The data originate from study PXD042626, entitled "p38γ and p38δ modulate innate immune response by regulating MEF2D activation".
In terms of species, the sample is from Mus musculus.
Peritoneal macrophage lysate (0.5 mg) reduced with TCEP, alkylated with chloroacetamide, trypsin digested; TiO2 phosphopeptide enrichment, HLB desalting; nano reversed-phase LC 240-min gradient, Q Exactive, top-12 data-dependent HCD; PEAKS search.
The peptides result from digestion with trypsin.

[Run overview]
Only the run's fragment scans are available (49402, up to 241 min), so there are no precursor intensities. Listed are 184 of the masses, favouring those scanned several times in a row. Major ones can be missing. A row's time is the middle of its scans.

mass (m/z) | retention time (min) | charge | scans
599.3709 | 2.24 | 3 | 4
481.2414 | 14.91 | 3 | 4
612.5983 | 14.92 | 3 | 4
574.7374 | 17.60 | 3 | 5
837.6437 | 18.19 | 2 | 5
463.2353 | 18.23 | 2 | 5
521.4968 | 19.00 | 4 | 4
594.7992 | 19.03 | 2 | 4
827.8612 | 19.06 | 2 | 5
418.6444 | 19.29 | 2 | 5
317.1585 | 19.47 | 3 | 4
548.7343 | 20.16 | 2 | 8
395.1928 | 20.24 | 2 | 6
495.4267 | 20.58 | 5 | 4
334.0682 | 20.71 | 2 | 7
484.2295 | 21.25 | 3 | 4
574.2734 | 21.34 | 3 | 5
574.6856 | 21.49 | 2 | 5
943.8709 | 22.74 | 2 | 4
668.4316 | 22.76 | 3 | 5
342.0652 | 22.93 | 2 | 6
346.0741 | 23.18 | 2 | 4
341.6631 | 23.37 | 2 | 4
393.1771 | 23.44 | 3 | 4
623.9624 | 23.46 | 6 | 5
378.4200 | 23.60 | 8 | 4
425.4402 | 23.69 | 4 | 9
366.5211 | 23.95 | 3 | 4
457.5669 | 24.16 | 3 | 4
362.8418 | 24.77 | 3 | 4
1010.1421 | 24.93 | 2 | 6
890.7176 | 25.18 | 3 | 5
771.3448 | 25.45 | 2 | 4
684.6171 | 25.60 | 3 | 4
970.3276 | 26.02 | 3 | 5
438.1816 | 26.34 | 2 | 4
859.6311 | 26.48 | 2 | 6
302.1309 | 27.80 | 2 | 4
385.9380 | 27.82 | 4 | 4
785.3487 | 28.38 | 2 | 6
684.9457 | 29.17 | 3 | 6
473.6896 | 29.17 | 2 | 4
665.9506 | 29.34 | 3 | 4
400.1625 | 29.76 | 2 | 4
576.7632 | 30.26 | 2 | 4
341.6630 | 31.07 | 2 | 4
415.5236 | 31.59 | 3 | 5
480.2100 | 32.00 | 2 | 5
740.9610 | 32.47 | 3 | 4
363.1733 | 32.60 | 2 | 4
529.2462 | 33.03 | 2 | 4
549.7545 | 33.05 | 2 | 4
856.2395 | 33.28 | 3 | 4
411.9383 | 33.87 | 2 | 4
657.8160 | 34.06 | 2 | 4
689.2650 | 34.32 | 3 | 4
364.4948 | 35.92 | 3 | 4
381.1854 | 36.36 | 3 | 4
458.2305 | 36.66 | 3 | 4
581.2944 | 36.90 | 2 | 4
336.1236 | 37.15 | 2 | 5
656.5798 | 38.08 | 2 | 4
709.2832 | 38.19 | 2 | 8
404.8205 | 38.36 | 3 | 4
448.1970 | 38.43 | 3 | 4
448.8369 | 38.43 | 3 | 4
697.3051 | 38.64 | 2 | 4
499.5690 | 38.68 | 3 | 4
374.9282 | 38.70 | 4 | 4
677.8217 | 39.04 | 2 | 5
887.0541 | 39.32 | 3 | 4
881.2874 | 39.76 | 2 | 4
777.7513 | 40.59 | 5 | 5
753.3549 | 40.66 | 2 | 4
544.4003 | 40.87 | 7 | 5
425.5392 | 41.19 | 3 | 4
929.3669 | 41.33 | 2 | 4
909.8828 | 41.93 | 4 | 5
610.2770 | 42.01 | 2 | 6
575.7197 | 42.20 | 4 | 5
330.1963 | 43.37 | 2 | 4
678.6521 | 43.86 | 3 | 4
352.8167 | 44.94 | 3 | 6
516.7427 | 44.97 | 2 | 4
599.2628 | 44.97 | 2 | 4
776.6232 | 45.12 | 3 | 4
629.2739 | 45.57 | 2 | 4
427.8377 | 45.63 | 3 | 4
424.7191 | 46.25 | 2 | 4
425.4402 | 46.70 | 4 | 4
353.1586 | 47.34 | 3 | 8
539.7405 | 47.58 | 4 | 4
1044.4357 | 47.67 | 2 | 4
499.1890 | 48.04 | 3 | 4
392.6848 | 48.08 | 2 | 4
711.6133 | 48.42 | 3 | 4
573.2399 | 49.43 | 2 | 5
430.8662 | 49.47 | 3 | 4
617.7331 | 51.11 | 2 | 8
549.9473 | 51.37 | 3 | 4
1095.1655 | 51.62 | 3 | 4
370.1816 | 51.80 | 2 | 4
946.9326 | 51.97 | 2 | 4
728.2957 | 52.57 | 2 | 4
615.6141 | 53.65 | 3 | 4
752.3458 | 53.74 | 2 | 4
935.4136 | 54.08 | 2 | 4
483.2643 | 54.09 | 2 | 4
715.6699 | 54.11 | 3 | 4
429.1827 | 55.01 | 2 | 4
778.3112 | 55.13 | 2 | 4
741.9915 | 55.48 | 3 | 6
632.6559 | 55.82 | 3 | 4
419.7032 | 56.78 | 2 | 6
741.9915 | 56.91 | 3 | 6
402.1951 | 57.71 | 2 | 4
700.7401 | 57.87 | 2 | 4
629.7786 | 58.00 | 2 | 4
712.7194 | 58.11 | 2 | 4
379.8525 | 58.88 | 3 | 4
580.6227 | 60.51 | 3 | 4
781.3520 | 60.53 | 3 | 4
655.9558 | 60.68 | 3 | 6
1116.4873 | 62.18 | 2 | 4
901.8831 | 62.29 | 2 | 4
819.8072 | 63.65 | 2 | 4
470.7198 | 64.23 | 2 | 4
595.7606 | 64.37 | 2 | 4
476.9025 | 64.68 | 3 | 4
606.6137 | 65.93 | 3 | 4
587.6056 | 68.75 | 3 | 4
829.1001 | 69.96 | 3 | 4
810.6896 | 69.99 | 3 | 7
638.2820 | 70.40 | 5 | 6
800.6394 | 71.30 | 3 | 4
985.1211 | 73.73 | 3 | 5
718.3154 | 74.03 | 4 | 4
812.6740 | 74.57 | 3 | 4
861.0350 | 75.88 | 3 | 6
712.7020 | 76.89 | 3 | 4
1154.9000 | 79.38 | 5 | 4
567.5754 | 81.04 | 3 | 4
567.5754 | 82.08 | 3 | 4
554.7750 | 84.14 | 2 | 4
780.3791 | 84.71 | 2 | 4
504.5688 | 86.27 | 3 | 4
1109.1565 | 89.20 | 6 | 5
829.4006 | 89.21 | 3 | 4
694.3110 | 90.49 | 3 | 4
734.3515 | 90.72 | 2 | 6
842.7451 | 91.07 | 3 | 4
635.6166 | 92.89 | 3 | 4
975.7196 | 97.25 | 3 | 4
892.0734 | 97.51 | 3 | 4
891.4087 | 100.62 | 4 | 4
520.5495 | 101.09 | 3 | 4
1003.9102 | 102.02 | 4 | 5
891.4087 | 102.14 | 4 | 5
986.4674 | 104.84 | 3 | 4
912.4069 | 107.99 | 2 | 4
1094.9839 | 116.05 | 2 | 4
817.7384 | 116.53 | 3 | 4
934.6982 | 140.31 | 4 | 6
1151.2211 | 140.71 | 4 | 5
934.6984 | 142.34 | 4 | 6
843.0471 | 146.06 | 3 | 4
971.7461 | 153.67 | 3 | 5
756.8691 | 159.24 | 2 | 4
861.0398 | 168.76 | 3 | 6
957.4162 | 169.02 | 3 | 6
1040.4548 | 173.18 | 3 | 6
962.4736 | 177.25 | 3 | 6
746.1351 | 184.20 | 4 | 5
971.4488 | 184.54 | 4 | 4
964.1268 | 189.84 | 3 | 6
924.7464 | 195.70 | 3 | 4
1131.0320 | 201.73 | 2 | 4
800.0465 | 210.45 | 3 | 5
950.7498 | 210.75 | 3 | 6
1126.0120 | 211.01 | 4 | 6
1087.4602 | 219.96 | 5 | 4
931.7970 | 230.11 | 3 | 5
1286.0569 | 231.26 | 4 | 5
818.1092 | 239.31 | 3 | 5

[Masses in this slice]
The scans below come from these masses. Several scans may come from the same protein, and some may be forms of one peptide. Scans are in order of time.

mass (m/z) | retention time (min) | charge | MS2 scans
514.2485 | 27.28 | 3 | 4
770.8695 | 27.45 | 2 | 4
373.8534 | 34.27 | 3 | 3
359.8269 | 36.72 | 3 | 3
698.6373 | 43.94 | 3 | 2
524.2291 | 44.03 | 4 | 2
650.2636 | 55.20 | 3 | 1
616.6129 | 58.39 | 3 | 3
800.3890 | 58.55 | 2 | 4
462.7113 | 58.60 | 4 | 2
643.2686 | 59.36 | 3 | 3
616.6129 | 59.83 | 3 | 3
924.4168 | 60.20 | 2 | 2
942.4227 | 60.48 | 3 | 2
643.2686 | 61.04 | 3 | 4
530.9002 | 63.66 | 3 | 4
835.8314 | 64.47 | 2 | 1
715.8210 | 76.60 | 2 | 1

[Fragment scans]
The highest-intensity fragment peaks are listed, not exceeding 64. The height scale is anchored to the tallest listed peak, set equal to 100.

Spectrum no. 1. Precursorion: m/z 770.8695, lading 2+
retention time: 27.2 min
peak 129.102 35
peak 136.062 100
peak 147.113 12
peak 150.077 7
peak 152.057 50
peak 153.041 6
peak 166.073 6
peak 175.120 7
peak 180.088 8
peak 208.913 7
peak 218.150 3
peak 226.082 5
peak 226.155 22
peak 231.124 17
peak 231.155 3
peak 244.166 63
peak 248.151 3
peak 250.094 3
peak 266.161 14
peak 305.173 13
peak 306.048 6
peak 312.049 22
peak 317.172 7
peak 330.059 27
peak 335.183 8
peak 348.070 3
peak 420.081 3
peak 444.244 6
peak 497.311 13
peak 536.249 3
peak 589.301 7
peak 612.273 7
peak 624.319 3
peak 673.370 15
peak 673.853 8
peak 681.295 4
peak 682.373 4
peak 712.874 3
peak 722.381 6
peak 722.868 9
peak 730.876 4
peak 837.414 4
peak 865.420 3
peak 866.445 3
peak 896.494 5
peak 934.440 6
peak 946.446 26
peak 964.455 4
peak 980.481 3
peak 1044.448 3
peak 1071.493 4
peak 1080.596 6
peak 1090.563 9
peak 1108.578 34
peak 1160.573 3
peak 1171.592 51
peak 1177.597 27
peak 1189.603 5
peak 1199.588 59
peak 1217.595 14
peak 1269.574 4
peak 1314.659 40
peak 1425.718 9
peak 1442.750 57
What it could be:
1. KHS[Phospho]PDRQDGPVPK	very high
Source protein: G-patch domain and KOW motifs-containing protein (Gpkow, Q56A08)
Peak labels: y1 +K = 147.11, y2 +P = 244.17, y5 +GPV = 497.31, y8 +RQD = 896.49, y10 +PD = 1108.58, b2 +KH = 266.16, y1-H2O = 129.10, y2-H2O = 226.16, y7-H2O = 722.38, y10-H2O = 1090.56, y11-H3PO4 = 1177.60, y11-H3PO4^2 = 589.30, y12-H3PO4 = 1314.66, b2-H2O = 248.15, b3-H3PO4 = 335.18, b8-H3PO4 = 946.45, b11-H3PO4 = 1199.59, internal-PDRQD = 612.27

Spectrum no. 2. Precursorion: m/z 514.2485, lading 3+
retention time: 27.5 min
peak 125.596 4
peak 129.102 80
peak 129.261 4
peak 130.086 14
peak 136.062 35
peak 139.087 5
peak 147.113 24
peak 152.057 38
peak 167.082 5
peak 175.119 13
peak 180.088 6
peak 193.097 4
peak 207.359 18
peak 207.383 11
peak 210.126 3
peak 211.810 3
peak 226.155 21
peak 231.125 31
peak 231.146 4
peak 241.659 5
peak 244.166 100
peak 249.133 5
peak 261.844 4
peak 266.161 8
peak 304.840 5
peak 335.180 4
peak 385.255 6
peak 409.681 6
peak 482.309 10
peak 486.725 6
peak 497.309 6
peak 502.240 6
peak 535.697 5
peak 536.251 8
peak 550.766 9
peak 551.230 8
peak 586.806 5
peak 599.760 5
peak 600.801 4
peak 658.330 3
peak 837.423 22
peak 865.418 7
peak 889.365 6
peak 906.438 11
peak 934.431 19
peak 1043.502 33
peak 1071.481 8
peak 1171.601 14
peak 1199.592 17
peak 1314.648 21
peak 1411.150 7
The same neutral mass as scan 1, in a different charge state and at about the same time. Recurring here: that scan's b2, y1, y2 and y5.
What it could be:
1. KHS[Phospho]PDRQDGPVPK	very high
Source protein: G-patch domain and KOW motifs-containing protein (Gpkow, Q56A08)
Peak labels: y1 +K = 147.11, y2 +P = 244.17, y5 +GPV = 497.31, b2 +KH = 266.16, b9^2 = 551.23, b10^2 +P = 599.76, y1-H2O = 129.10, y1-NH3 = 130.09, y2-H2O = 226.16, y12-H3PO4 = 1314.65, b2-NH3 = 249.13, b3-H3PO4 = 335.18, b9-H3PO4^2 = 502.24, b10-H3PO4^2 = 550.77, b11-H3PO4 = 1199.59

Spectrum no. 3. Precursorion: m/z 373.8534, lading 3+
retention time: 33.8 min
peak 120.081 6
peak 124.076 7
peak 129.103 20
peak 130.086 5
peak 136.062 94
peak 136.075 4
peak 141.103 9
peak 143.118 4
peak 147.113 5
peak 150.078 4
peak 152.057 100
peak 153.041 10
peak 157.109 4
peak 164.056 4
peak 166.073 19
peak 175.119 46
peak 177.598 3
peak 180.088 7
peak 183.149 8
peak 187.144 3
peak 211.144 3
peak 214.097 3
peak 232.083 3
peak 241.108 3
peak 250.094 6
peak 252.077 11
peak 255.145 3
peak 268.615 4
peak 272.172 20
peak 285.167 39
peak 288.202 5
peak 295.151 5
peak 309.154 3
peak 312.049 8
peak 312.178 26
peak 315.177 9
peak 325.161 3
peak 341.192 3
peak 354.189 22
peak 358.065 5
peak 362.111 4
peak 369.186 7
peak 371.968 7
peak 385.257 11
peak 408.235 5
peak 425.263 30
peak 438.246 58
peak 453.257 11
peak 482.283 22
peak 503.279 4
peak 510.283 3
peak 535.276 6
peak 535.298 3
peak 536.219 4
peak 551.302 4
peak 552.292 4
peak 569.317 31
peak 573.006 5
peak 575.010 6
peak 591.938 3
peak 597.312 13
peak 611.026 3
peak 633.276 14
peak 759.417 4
What it could be:
1. RQS[Phospho]VSGLHR	very high
Source protein: Leucine-rich repeat-containing protein 47 (Lrrc47, Q505F5)
Peak labels: y1 +R = 175.12, y2 +H = 312.18, y3 +L = 425.26, y4 +G = 482.28, y5 +S = 569.32, b2 +RQ = 285.17, y1-H2O = 157.11, y2-NH3 = 295.15, y3-NH3 = 408.24, y5-H2O = 551.30, y5-NH3 = 552.29, b3-H3PO4 = 354.19, b3-H3PO4^2 = 177.60, b4-H3PO4 = 453.26, b6-H3PO4 = 597.31, parent-H3PO4^3 = 341.19

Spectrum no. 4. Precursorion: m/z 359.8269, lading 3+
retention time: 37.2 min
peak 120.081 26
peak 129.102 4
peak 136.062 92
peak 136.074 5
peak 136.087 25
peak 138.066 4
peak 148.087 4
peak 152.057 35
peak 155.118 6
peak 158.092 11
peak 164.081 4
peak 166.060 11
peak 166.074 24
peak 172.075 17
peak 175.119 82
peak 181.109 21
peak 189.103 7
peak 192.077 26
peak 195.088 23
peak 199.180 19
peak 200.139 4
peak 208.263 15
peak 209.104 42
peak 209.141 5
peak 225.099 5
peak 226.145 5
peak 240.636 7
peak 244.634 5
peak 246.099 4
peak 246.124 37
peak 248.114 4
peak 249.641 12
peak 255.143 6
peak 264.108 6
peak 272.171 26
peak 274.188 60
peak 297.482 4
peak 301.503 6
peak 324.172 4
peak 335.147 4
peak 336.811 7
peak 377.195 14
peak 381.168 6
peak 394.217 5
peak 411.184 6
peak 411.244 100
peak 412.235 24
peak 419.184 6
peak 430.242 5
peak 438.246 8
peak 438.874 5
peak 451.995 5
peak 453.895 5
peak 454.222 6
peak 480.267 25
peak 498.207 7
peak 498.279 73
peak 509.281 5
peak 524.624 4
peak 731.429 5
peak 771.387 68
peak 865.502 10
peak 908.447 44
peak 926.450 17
What it could be:
1. AHGS[Phospho]FSHVR	very high
Source protein: EH domain-binding protein 1-like protein 1 (Ehbp1l1, Q99MS7)
Peak labels: y1 +R = 175.12, y2 +V = 274.19, y3 +H = 411.24, y4 +S = 498.28, y4^2 = 249.64, b2 +AH = 209.10, y1-NH3 = 158.09, y3-NH3 = 394.22, y4-H2O = 480.27, y4-H2O^2 = 240.64, y7-H3PO4 = 771.39, y8-H3PO4 = 908.45, b3-H2O = 248.11, b4-H3PO4 = 335.15, a2 = 181.11, internal-HG = 195.09, internal-SH = 225.10, F immonium = 120.08

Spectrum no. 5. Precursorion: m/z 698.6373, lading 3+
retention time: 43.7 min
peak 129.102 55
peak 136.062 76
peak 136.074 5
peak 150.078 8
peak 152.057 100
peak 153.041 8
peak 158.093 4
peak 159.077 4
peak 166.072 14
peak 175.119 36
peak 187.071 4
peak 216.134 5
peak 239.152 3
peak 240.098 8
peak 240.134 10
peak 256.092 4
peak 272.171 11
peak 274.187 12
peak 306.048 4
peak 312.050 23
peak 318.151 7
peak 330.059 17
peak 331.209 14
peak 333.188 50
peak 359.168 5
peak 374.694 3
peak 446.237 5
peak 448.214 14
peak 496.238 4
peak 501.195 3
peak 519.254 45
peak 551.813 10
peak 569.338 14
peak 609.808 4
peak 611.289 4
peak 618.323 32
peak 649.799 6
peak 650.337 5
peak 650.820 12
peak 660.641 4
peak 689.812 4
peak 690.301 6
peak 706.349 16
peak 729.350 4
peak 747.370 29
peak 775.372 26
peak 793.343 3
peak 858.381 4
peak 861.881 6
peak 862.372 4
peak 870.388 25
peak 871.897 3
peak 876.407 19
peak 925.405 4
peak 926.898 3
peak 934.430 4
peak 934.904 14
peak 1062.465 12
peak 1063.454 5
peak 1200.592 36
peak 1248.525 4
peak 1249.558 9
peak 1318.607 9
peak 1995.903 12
What it could be:
1. KQHRES[Phospho]GEGEEEVADSAR	very high
Source protein: Leucine-rich repeat-containing protein 47 (Lrrc47, Q505F5)
Peak labels: y1 +R = 175.12, y3 +SA = 333.19, y4 +D = 448.21, y5 +A = 519.25, y6 +V = 618.32, y7 +E = 747.37, y8 +E = 876.41, y10 +GE = 1062.47, y12 +GE = 1248.53, y1-NH3 = 158.09, y7-H2O = 729.35, y16-H3PO4^2 = 870.39, b2-H2O = 239.15, b2-NH3 = 240.13, b6-H3PO4^2 = 374.69, b9-H3PO4^2 = 496.24, b11-H3PO4 = 1249.56, b12-H3PO4^2 = 689.81

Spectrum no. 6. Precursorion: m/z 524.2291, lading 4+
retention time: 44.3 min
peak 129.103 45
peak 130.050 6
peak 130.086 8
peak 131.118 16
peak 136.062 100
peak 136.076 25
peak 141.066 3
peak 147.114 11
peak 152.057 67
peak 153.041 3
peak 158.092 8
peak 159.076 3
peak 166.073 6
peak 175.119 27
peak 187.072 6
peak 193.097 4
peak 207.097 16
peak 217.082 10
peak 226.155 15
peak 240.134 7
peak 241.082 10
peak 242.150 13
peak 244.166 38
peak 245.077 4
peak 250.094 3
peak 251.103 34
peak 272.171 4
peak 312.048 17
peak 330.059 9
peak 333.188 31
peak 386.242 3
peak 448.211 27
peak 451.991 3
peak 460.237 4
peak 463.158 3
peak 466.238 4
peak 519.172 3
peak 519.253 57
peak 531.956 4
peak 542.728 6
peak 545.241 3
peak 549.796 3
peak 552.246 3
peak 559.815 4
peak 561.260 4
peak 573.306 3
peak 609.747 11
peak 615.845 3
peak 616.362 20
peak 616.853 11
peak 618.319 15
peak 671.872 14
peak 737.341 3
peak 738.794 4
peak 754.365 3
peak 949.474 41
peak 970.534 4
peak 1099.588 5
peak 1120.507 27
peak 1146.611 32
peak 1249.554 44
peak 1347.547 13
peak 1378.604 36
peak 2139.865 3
The same neutral mass as scan 5, in a different charge state. Recurring here: scan 5's y1, y3, y4, y5 and y6.
What it could be:
1. KQHRES[Phospho]GEGEEEVADSAR	high
Source protein: Leucine-rich repeat-containing protein 47 (Lrrc47, Q505F5)
Peak labels: y1 +R = 175.12, y3 +SA = 333.19, y4 +D = 448.21, y5 +A = 519.25, y6 +V = 618.32, b10^2 = 609.75, b11 +E = 1347.55, b12^2 +E = 738.79, y1-NH3 = 158.09, b2-NH3 = 240.13, b10-H3PO4 = 1120.51, b11-H3PO4 = 1249.55, b12-H3PO4 = 1378.60

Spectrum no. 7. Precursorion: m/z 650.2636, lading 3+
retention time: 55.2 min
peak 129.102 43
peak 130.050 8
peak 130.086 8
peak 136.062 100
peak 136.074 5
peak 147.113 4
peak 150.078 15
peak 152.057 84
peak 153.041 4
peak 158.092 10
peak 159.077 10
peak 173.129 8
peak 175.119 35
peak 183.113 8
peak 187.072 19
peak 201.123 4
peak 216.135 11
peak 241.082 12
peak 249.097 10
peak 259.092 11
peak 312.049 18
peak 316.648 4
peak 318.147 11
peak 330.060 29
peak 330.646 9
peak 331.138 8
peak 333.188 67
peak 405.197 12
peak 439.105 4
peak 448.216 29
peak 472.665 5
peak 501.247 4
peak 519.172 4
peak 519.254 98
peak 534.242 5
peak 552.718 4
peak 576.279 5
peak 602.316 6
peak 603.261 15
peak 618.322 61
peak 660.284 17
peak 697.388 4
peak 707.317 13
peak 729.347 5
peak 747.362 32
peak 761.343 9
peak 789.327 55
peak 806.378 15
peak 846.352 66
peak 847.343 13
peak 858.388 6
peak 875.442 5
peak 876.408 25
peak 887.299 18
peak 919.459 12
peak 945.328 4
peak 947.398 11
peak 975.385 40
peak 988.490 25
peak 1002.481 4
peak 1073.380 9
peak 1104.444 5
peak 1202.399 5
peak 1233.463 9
Against scan 6, this peptide measures about 145.12 Da lighter. The peaks in common include that scan's y1, y3, y4, y5 and y6.
What it could be:
1. [Gln->pyro-Glu]-QHRES[Phospho]GEGEEEVADSAR	very high
Source protein: Leucine-rich repeat-containing protein 47 (Lrrc47, Q505F5)
Peak labels: y1 +R = 175.12, y3 +SA = 333.19, y4 +D = 448.22, y5 +A = 519.25, y6 +V = 618.32, y7 +E = 747.36, y8 +E = 876.41, b2 +[Gln->pyro-Glu]-QH = 249.10, b3 +R = 405.20, b4 +E = 534.24, b7 +S[Phospho]GE = 887.30, b8^2 +G = 472.67, b9 +E = 1073.38, b10 +E = 1202.40, y1-NH3 = 158.09, y5-H2O = 501.25, y7-H2O = 729.35, y8-H2O = 858.39, b5-H3PO4 = 603.26, b6-H3PO4 = 660.28, b6-H3PO4^2 = 330.65, b7-H3PO4 = 789.33, b8-H3PO4 = 846.35, b9-H3PO4 = 975.39, b10-H3PO4 = 1104.44, b10-H3PO4^2 = 552.72, b11-H3PO4 = 1233.46, internal-SA = 159.08, internal-GE = 187.07, internal-EE-H2O = 241.08, internal-EE = 259.09

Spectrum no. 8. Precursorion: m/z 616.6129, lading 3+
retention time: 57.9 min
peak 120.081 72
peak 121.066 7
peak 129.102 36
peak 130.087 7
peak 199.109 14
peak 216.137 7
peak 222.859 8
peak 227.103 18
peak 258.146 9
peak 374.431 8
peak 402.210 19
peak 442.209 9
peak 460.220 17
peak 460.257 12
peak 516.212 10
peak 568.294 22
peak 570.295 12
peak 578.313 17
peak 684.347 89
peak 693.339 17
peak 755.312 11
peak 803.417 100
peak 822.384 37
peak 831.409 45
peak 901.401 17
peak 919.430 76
What it could be:
1. ASSRVS[Phospho]GGFPEDSSKEK	moderate
2. ASS[Phospho]RVSGGFPEDSSKEK	very low
3. AS[Phospho]SRVSGGFPEDSSKEK	very low
The site of the modification is ambiguous.
Source protein: Syntaxin-7 (Stx7, O70439)
Peak labels for the first candidate: y5 = 578.31, y6 +D = 693.34, y7 +E = 822.38, y8 +P = 919.43, y8^2 = 460.22, b4 = 402.21, y1-H2O = 129.10, y1-NH3 = 130.09, y2-H2O = 258.15, b6-H3PO4 = 570.30, b8-H3PO4 = 684.35, b9-H3PO4 = 831.41, internal-PE-CO = 199.11, internal-PE = 227.10, F immonium = 120.08

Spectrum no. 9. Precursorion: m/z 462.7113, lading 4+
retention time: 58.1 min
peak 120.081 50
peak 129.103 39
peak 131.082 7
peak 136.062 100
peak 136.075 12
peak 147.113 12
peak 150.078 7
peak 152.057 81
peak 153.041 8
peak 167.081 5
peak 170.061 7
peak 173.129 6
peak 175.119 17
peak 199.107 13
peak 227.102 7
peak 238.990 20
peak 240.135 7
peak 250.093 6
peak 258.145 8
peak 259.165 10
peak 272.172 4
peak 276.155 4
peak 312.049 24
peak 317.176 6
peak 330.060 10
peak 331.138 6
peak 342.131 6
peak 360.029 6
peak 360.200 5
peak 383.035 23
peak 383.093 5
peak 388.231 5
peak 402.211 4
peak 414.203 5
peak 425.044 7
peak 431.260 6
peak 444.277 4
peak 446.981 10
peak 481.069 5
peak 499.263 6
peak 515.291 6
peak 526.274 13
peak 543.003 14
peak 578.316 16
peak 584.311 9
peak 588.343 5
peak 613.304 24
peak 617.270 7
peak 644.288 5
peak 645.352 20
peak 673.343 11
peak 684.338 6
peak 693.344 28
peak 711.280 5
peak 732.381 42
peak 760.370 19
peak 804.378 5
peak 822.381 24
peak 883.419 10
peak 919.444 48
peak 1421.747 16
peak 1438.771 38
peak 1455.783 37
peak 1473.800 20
What it could be:
1. ASSRVS[Phospho]GGFPEDSSKEK	high
2. AS[Phospho]SRVSGGFPEDSSKEK	very low
3. ASS[Phospho]RVSGGFPEDSSKEK	very low
The site of the modification is ambiguous.
Source protein: Syntaxin-7 (Stx7, O70439)
Peak labels for the first candidate: y1 +K = 147.11, y2 +E = 276.16, y5 +SSK = 578.32, y6 +D = 693.34, y7 +E = 822.38, y8 +P = 919.44, b4 = 402.21, y1-H2O = 129.10, y2-H2O = 258.15, y7-H2O = 804.38, b8-H3PO4 = 684.34, a2 = 131.08, internal-PED = 342.13, internal-PEDSSK = 644.29, F immonium = 120.08

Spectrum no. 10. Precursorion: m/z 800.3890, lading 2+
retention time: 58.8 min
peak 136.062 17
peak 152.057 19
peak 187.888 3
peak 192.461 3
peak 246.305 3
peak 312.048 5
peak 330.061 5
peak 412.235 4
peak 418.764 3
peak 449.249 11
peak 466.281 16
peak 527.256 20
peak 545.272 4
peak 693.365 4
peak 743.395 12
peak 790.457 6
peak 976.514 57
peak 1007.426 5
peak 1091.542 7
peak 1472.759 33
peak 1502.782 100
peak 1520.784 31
What it could be:
1. RS[Phospho]SVNGEAGPVPPPR	low
2. RSS[Phospho]VNGEAGPVPPPR	low
The site of the modification is ambiguous.
Source protein: EH domain-binding protein 1-like protein 1 (Ehbp1l1, Q99MS7)
Peak labels for the first candidate: y4 = 466.28, y8 = 790.46, y10 +GE = 976.51, y4-NH3 = 449.25, b4-H3PO4 = 412.24

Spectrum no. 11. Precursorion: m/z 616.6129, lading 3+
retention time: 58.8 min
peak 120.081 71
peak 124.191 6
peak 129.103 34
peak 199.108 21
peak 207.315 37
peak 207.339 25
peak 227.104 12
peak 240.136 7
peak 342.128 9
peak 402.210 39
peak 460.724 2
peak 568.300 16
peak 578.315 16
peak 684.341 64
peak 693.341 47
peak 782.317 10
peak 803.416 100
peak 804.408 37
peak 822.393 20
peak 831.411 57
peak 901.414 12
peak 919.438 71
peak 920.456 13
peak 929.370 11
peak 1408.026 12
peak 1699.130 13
The same neutral mass as scan 9, at another charge. Recurring here: scan 9's b4, y5, y6, y7 and y8.
What it could be:
1. ASSRVS[Phospho]GGFPEDSSKEK	moderate
2. ASS[Phospho]RVSGGFPEDSSKEK	very low
3. AS[Phospho]SRVSGGFPEDSSKEK	very low
The site of the modification is ambiguous.
Source protein: Syntaxin-7 (Stx7, O70439)
Peak labels for the first candidate: y5 = 578.32, y6 +D = 693.34, y7 +E = 822.39, y8 +P = 919.44, b4 = 402.21, b8 = 782.32, y1-H2O = 129.10, b8-H3PO4 = 684.34, b9-H3PO4 = 831.41, internal-PE-CO = 199.11, internal-PE = 227.10, internal-PED = 342.13, F immonium = 120.08

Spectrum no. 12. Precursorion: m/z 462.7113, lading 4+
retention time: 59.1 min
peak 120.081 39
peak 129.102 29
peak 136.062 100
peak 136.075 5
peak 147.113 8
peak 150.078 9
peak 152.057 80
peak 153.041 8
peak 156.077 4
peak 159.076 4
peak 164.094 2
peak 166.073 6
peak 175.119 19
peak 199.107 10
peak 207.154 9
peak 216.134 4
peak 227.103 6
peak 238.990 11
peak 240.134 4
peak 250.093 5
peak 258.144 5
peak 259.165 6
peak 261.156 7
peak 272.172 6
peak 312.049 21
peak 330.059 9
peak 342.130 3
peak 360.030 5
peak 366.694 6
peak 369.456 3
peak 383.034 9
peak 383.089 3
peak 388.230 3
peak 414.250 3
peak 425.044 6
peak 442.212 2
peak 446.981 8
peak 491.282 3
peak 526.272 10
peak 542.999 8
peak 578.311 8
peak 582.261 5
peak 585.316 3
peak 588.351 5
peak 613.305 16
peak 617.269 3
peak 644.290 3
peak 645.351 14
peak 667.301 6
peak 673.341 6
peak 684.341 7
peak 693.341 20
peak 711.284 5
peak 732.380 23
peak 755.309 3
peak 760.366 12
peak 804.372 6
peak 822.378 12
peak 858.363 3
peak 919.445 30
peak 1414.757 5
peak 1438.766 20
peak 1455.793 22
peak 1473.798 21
The same precursor as scan 9. Recurring here: that scan's y1, y5, y6, y7 and y8.
What it could be:
1. ASSRVS[Phospho]GGFPEDSSKEK	low
2. ASS[Phospho]RVSGGFPEDSSKEK	very low
The site of the modification is ambiguous.
Source protein: Syntaxin-7 (Stx7, O70439)
Peak labels for the first candidate: y1 +K = 147.11, y4 +SKE = 491.28, y5 +S = 578.31, y6 +D = 693.34, y7 +E = 822.38, y8 +P = 919.45, b2 +AS = 159.08, y1-H2O = 129.10, y2-H2O = 258.14, y7-H2O = 804.37, y11-NH3^2 = 582.26, b8-H3PO4 = 684.34, F immonium = 120.08

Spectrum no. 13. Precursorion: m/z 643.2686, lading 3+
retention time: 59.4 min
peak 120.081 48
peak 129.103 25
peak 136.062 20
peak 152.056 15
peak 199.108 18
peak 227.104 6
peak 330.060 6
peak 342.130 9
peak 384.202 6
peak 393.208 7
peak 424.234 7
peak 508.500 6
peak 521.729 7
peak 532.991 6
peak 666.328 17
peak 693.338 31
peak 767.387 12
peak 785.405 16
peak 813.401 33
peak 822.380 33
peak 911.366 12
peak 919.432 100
What it could be:
1. ASS[Phospho]RVS[Phospho]GGFPEDSSKEK	very low
2. AS[Phospho]SRVS[Phospho]GGFPEDSSKEK	very low
3. AS[Phospho]S[Phospho]RVSGGFPEDSSKEK	very low
The site of the modification is ambiguous.
Source protein: Syntaxin-7 (Stx7, O70439)
Peak labels for the first candidate: y6 = 693.34, y7 +E = 822.38, y8 +P = 919.43, y1-H2O = 129.10, b4-H3PO4 = 384.20, b9-H3PO4 = 911.37, internal-PE-CO = 199.11, internal-PE = 227.10, internal-PED = 342.13, F immonium = 120.08

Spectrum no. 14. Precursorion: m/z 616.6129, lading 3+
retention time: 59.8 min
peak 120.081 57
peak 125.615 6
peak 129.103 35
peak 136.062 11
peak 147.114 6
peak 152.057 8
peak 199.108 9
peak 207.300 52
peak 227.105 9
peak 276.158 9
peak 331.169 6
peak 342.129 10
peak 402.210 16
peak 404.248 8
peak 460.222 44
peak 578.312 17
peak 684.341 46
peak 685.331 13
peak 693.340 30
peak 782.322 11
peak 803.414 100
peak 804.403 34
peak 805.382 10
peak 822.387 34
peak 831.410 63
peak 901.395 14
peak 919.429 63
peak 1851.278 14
The same neutral mass as scan 9, in a different charge state, but 2 min later. The peaks in common include scan 9's b4, y1, y2, y5, y6, y7 and y8.
What it could be:
1. ASSRVS[Phospho]GGFPEDSSKEK	high
2. AS[Phospho]SRVSGGFPEDSSKEK	very low
3. ASS[Phospho]RVSGGFPEDSSKEK	very low
The site of the modification is ambiguous.
Source protein: Syntaxin-7 (Stx7, O70439)
Peak labels for the first candidate: y1 +K = 147.11, y2 +E = 276.16, y3 +K = 404.25, y5 +SS = 578.31, y6 +D = 693.34, y7 +E = 822.39, y8 +P = 919.43, y8^2 = 460.22, b4 = 402.21, b8 = 782.32, y1-H2O = 129.10, b8-H3PO4 = 684.34, b9-H3PO4 = 831.41, internal-PE-CO = 199.11, internal-PE = 227.11, internal-PED = 342.13, F immonium = 120.08

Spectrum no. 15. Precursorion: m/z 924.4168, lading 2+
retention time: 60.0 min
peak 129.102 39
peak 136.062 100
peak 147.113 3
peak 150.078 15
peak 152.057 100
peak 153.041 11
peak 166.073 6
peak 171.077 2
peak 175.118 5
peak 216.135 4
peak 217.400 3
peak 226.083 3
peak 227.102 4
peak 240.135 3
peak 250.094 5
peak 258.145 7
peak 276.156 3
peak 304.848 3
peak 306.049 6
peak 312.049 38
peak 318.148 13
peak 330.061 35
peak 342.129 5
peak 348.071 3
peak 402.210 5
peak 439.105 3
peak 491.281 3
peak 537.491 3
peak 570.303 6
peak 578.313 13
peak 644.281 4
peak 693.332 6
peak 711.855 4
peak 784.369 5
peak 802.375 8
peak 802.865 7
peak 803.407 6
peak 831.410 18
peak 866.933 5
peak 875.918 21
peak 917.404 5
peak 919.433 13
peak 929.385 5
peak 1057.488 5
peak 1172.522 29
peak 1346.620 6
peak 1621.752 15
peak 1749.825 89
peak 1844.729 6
The same neutral mass as scan 14, at another charge and at about the same time. The peaks in common include that scan's b4, y1, y2, y5, y6 and y8.
What it could be:
1. ASSRVS[Phospho]GGFPEDSSKEK	high
Source protein: Syntaxin-7 (Stx7, O70439)
Peak labels: y1 +K = 147.11, y2 +E = 276.16, y4 +SK = 491.28, y5 +S = 578.31, y6 +D = 693.33, y8 +PE = 919.43, b4 = 402.21, b9 = 929.39, y1-H2O = 129.10, y2-H2O = 258.15, b6-H3PO4 = 570.30, b9-H3PO4 = 831.41, b11-H3PO4 = 1057.49, b12-H3PO4 = 1172.52, b14-H3PO4 = 1346.62, b16-H3PO4^2 = 802.38

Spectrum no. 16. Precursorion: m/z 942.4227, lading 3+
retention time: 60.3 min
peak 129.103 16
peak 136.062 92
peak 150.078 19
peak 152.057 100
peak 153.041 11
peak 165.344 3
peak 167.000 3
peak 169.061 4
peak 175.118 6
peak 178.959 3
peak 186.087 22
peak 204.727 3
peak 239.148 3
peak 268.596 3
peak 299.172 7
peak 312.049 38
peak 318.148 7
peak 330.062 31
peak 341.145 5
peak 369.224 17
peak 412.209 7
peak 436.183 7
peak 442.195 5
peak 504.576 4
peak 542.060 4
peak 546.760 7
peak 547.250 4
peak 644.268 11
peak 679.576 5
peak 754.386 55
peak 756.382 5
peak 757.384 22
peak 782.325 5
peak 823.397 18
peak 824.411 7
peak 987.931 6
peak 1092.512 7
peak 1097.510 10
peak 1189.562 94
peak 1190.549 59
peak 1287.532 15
What it could be:
1. GQLQSKDPQDPSQEPGPDS[Phospho]PGGSSPPR	high
Source protein: Piezo-type mechanosensitive ion channel component 1 (Piezo1, E2JF22)
Peak labels: y1 +R = 175.12, y3 +PP = 369.22, y8 = 754.39, y13 = 1287.53, y13^2 = 644.27, b2 +GQ = 186.09, b3 +L = 299.17, b7 = 757.38, b10 +PQD = 1097.51, y9-H3PO4 = 823.40, y9-H3PO4^2 = 412.21, y12-H3PO4 = 1092.51, y12-H3PO4^2 = 546.76, y13-H3PO4 = 1189.56, b2-NH3 = 169.06, internal-DPQ = 341.15, internal-PSQE = 442.20

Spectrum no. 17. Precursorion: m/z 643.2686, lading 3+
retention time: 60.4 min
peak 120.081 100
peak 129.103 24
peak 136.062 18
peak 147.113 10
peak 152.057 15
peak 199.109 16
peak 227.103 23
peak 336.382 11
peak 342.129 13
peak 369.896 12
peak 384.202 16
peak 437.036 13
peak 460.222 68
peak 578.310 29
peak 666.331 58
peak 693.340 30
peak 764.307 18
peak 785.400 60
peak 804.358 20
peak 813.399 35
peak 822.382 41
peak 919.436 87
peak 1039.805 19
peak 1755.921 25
What it could be:
1. AS[Phospho]SRVS[Phospho]GGFPEDSSKEK	low
2. ASS[Phospho]RVS[Phospho]GGFPEDSSKEK	low
3. AS[Phospho]S[Phospho]RVSGGFPEDSSKEK	very low
The site of the modification is ambiguous.
Source protein: Syntaxin-7 (Stx7, O70439)
Peak labels for the first candidate: y1 +K = 147.11, y5 = 578.31, y6 +D = 693.34, y7 +E = 822.38, y8 +P = 919.44, y8^2 = 460.22, y1-H2O = 129.10, b4-H3PO4 = 384.20, b8-H3PO4 = 764.31, internal-PE-CO = 199.11, internal-PE = 227.10, internal-PED = 342.13, F immonium = 120.08

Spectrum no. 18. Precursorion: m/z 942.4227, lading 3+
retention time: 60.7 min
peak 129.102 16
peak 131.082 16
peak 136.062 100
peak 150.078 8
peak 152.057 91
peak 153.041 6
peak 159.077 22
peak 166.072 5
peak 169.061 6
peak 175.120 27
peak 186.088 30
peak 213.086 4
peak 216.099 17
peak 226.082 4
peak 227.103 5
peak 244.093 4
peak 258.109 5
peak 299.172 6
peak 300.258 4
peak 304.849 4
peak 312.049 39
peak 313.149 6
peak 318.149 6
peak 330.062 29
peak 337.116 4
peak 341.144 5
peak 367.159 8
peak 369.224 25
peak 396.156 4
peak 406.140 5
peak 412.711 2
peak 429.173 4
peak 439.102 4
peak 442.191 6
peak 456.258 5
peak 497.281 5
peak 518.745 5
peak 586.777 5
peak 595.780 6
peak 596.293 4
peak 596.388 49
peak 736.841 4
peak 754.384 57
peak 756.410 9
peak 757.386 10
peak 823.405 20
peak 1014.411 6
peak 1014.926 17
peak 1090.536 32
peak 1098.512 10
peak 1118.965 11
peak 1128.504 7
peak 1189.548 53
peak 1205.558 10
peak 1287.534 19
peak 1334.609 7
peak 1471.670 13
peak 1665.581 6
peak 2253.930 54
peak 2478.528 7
The same precursor as scan 16 and at about the same time. The peaks in common include scan 16's b2, b3, b7, y1, y3, y8 and y13.
What it could be:
1. GQLQSKDPQDPSQEPGPDS[Phospho]PGGSSPPR	high
Source protein: Piezo-type mechanosensitive ion channel component 1 (Piezo1, E2JF22)
Peak labels: y1 +R = 175.12, y3 +PP = 369.22, y4 +S = 456.26, y8 = 754.38, y13 = 1287.53, b2 +GQ = 186.09, b3 +L = 299.17, b7 = 757.39, y9-H3PO4 = 823.41, y13-H3PO4 = 1189.55, b2-NH3 = 169.06, internal-PSQ = 313.15, internal-DPQ = 341.14, internal-PGPD = 367.16, internal-PSQE = 442.19

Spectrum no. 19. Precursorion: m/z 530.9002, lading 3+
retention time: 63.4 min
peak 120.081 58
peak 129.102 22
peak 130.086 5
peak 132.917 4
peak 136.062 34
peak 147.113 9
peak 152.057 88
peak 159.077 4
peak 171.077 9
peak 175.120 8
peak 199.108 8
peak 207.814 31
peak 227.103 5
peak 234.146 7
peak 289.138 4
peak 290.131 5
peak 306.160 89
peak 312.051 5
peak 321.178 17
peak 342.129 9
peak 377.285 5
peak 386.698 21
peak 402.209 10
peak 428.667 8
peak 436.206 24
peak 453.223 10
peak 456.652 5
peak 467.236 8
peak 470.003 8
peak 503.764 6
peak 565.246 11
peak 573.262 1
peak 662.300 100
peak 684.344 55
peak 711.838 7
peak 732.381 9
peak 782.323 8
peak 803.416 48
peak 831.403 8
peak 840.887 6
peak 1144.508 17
Compared with scan 9, this peptide measures about 257.14 Da lighter. The peaks in common include scan 9's b4 and y1. Moved by the same mass: scan 9's y5 to 321.18 (y3 here), y6 to 436.21 (y4 here), y7 to 565.25 (y5 here), y8 to 662.30 (y6 here).
What it could be:
1. ASSRVS[Phospho]GGFPEDSSK	high
2. ASS[Phospho]RVSGGFPEDSSK	very low
The site of the modification is ambiguous.
Source protein: Syntaxin-7 (Stx7, O70439)
Peak labels for the first candidate: y1 +K = 147.11, y2 +S = 234.15, y3 +S = 321.18, y4 +D = 436.21, y5 +E = 565.25, y6 +P = 662.30, b2 +AS = 159.08, b4 +SR = 402.21, b8 = 782.32, y1-H2O = 129.10, y1-NH3 = 130.09, b8-H3PO4 = 684.34, b9-H3PO4 = 831.40, internal-PED = 342.13, F immonium = 120.08

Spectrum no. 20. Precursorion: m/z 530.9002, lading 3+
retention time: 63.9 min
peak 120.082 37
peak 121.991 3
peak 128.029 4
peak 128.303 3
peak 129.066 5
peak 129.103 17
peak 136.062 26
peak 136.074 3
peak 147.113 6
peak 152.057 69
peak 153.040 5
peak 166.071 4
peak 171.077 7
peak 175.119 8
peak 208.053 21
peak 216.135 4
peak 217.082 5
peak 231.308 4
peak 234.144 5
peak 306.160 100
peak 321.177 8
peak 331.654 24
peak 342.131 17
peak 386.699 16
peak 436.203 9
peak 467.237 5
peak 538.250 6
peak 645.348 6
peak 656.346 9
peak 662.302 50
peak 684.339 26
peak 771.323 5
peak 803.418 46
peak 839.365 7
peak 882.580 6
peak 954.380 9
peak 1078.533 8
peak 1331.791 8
What it could be:
1. ASSRVS[Phospho]GGFPEDSSK	very low
2. ASS[Phospho]RVSGGFPEDSSK	very low
3. AS[Phospho]SRVSGGFPEDSSK	very low
The site of the modification is ambiguous.
Source protein: Syntaxin-7 (Stx7, O70439)
Peak labels for the first candidate: y1 +K = 147.11, y2 +S = 234.14, y3 +S = 321.18, y4 +D = 436.20, y6 +PE = 662.30, y6^2 = 331.65, y1-H2O = 129.10, y2-H2O = 216.14, b8-H3PO4 = 684.34, internal-PED = 342.13, F immonium = 120.08

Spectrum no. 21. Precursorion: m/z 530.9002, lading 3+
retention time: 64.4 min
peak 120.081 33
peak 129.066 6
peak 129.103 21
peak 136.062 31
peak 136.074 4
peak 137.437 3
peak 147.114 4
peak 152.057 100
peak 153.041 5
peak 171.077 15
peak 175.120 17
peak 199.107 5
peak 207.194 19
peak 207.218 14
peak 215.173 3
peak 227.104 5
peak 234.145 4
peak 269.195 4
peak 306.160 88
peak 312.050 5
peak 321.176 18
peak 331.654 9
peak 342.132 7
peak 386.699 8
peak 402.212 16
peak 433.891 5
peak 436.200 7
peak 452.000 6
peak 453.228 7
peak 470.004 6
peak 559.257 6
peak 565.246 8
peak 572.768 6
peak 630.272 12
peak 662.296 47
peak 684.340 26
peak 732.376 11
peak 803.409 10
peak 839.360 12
The same precursor as scan 19. Shared peaks include that scan's b4, y1, y2, y3, y4, y5 and y6.
What it could be:
1. ASSRVS[Phospho]GGFPEDSSK	moderate
2. ASS[Phospho]RVSGGFPEDSSK	very low
3. AS[Phospho]SRVSGGFPEDSSK	very low
The site of the modification is ambiguous.
Source protein: Syntaxin-7 (Stx7, O70439)
Peak labels for the first candidate: y1 +K = 147.11, y2 +S = 234.15, y3 +S = 321.18, y4 +D = 436.20, y5 +E = 565.25, y6 +P = 662.30, y6^2 = 331.65, b4 = 402.21, y1-H2O = 129.10, b8-H3PO4 = 684.34, internal-PED = 342.13, F immonium = 120.08

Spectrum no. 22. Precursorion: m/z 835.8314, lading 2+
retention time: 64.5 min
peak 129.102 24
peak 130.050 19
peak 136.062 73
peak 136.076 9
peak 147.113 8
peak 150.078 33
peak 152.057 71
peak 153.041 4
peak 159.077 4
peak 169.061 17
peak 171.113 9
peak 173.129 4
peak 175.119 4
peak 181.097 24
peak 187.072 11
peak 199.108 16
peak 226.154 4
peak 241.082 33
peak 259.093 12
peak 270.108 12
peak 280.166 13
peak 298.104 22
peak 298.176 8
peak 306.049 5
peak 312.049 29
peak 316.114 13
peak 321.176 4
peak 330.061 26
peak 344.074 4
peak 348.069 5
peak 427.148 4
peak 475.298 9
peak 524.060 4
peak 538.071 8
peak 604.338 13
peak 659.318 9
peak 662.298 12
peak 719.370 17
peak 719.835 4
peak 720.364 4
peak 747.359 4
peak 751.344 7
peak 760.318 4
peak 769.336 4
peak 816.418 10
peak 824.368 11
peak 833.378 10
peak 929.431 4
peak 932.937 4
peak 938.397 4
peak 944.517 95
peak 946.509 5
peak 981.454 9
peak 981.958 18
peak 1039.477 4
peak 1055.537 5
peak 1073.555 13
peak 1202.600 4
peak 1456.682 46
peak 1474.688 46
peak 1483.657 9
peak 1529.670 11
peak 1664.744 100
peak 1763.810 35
Relative to scan 19, this peptide measures about 79.97 Da heavier. Recurring here: scan 19's b2, y1, y3 and y6.
What it could be:
1. ASS[Phospho]RVS[Phospho]GGFPEDSSK	moderate
2. AS[Phospho]SRVS[Phospho]GGFPEDSSK	very low
3. AS[Phospho]S[Phospho]RVSGGFPEDSSK	very low
The site of the modification is ambiguous.
Source protein: Syntaxin-7 (Stx7, O70439)
Peak labels for the first candidate: y1 +K = 147.11, y3 +SS = 321.18, y6 +PED = 662.30, b2 +AS = 159.08, y1-H2O = 129.10

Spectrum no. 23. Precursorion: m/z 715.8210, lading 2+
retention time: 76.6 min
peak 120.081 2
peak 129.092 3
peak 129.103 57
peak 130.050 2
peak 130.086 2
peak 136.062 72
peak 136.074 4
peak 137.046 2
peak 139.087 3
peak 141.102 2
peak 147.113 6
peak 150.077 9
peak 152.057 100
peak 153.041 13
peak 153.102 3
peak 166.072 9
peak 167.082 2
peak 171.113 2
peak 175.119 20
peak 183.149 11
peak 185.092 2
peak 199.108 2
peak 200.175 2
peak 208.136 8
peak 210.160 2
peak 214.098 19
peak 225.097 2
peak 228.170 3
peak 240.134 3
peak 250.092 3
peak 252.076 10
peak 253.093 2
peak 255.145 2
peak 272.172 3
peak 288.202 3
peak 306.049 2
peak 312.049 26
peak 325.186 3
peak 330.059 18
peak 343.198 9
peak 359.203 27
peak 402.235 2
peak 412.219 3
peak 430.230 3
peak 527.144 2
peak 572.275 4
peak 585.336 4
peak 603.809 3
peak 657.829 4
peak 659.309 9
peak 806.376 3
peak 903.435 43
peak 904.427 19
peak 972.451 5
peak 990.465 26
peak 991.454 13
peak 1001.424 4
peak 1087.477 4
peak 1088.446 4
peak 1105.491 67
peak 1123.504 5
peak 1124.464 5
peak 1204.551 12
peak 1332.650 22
What it could be:
1. KVDSPFSSGS[Phospho]PSR	moderate
2. KVDSPFSS[Phospho]GSPSR	very low
The site of the modification is ambiguous.
Source protein: 5'-AMP-activated protein kinase subunit gamma-2 (Prkag2, Q91WG5)
Peak labels for the first candidate: y1 +R = 175.12, y3 +PS = 359.20, y9 = 1001.42, y10 +S = 1088.45, b2 +KV = 228.17, b3 +D = 343.20, b4 +S = 430.23, y6-H3PO4 = 572.28, y7-H3PO4 = 659.31, y8-H3PO4 = 806.38, y9-H3PO4 = 903.44, y10-H3PO4 = 990.47, y11-H3PO4 = 1105.49, y12-H3PO4 = 1204.55, b2-H2O = 210.16, b3-H2O = 325.19, b4-H2O = 412.22, a2 = 200.18, a4 = 402.24, F immonium = 120.08

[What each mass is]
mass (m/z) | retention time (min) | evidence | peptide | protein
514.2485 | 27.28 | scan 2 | KHS[Phospho]PDRQDGPVPK | Gpkow
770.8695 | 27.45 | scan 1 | KHS[Phospho]PDRQDGPVPK | Gpkow
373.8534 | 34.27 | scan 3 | RQS[Phospho]VSGLHR | Lrrc47
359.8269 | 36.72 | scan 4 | AHGS[Phospho]FSHVR | Ehbp1l1
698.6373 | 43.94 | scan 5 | KQHRES[Phospho]GEGEEEVADSAR | Lrrc47
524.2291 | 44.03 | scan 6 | KQHRES[Phospho]GEGEEEVADSAR | Lrrc47
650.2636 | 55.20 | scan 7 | [Gln->pyro-Glu]-QHRES[Phospho]GEGEEEVADSAR | Lrrc47
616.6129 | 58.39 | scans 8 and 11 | ASSRVS[Phospho]GGFPEDSSKEK (site uncertain) | Stx7
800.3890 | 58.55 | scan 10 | RS[Phospho]SVNGEAGPVPPPR (site uncertain) | Ehbp1l1
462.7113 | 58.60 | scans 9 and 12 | ASSRVS[Phospho]GGFPEDSSKEK (site uncertain) | Stx7
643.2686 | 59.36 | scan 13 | ASS[Phospho]RVS[Phospho]GGFPEDSSKEK (site uncertain) | Stx7
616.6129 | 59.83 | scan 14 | ASSRVS[Phospho]GGFPEDSSKEK (site uncertain) | Stx7
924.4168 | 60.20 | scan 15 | ASSRVS[Phospho]GGFPEDSSKEK | Stx7
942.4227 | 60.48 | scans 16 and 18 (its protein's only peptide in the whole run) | GQLQSKDPQDPSQEPGPDS[Phospho]PGGSSPPR | Piezo1 (rests on one peptide)
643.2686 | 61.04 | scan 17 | AS[Phospho]SRVS[Phospho]GGFPEDSSKEK (site uncertain) | Stx7
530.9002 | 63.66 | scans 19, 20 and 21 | ASSRVS[Phospho]GGFPEDSSK (site uncertain) | Stx7
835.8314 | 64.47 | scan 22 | ASS[Phospho]RVS[Phospho]GGFPEDSSK (site uncertain) | Stx7
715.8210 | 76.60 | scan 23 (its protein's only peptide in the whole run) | KVDSPFSSGS[Phospho]PSR (site uncertain) | Prkag2 (rests on one peptide)

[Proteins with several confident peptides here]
- Scans 3, 5, 6 and 7: 3 peptides of Leucine-rich repeat-containing protein 47 (Lrrc47, Q505F5). These scans cover residues 288-305 and 428-436 of its 581 residues.
- Scans 4 and 10: 2 peptides of EH domain-binding protein 1-like protein 1 (Ehbp1l1, Q99MS7). These scans cover residues 1442-1465 of its 1716 residues.
- Scans 8, 9, 11, 12, 13, 14, 15, 17, 19, 20, 21 and 22: 2 peptides of Syntaxin-7 (Stx7, O70439). These scans cover residues 124-140 of its 261 residues.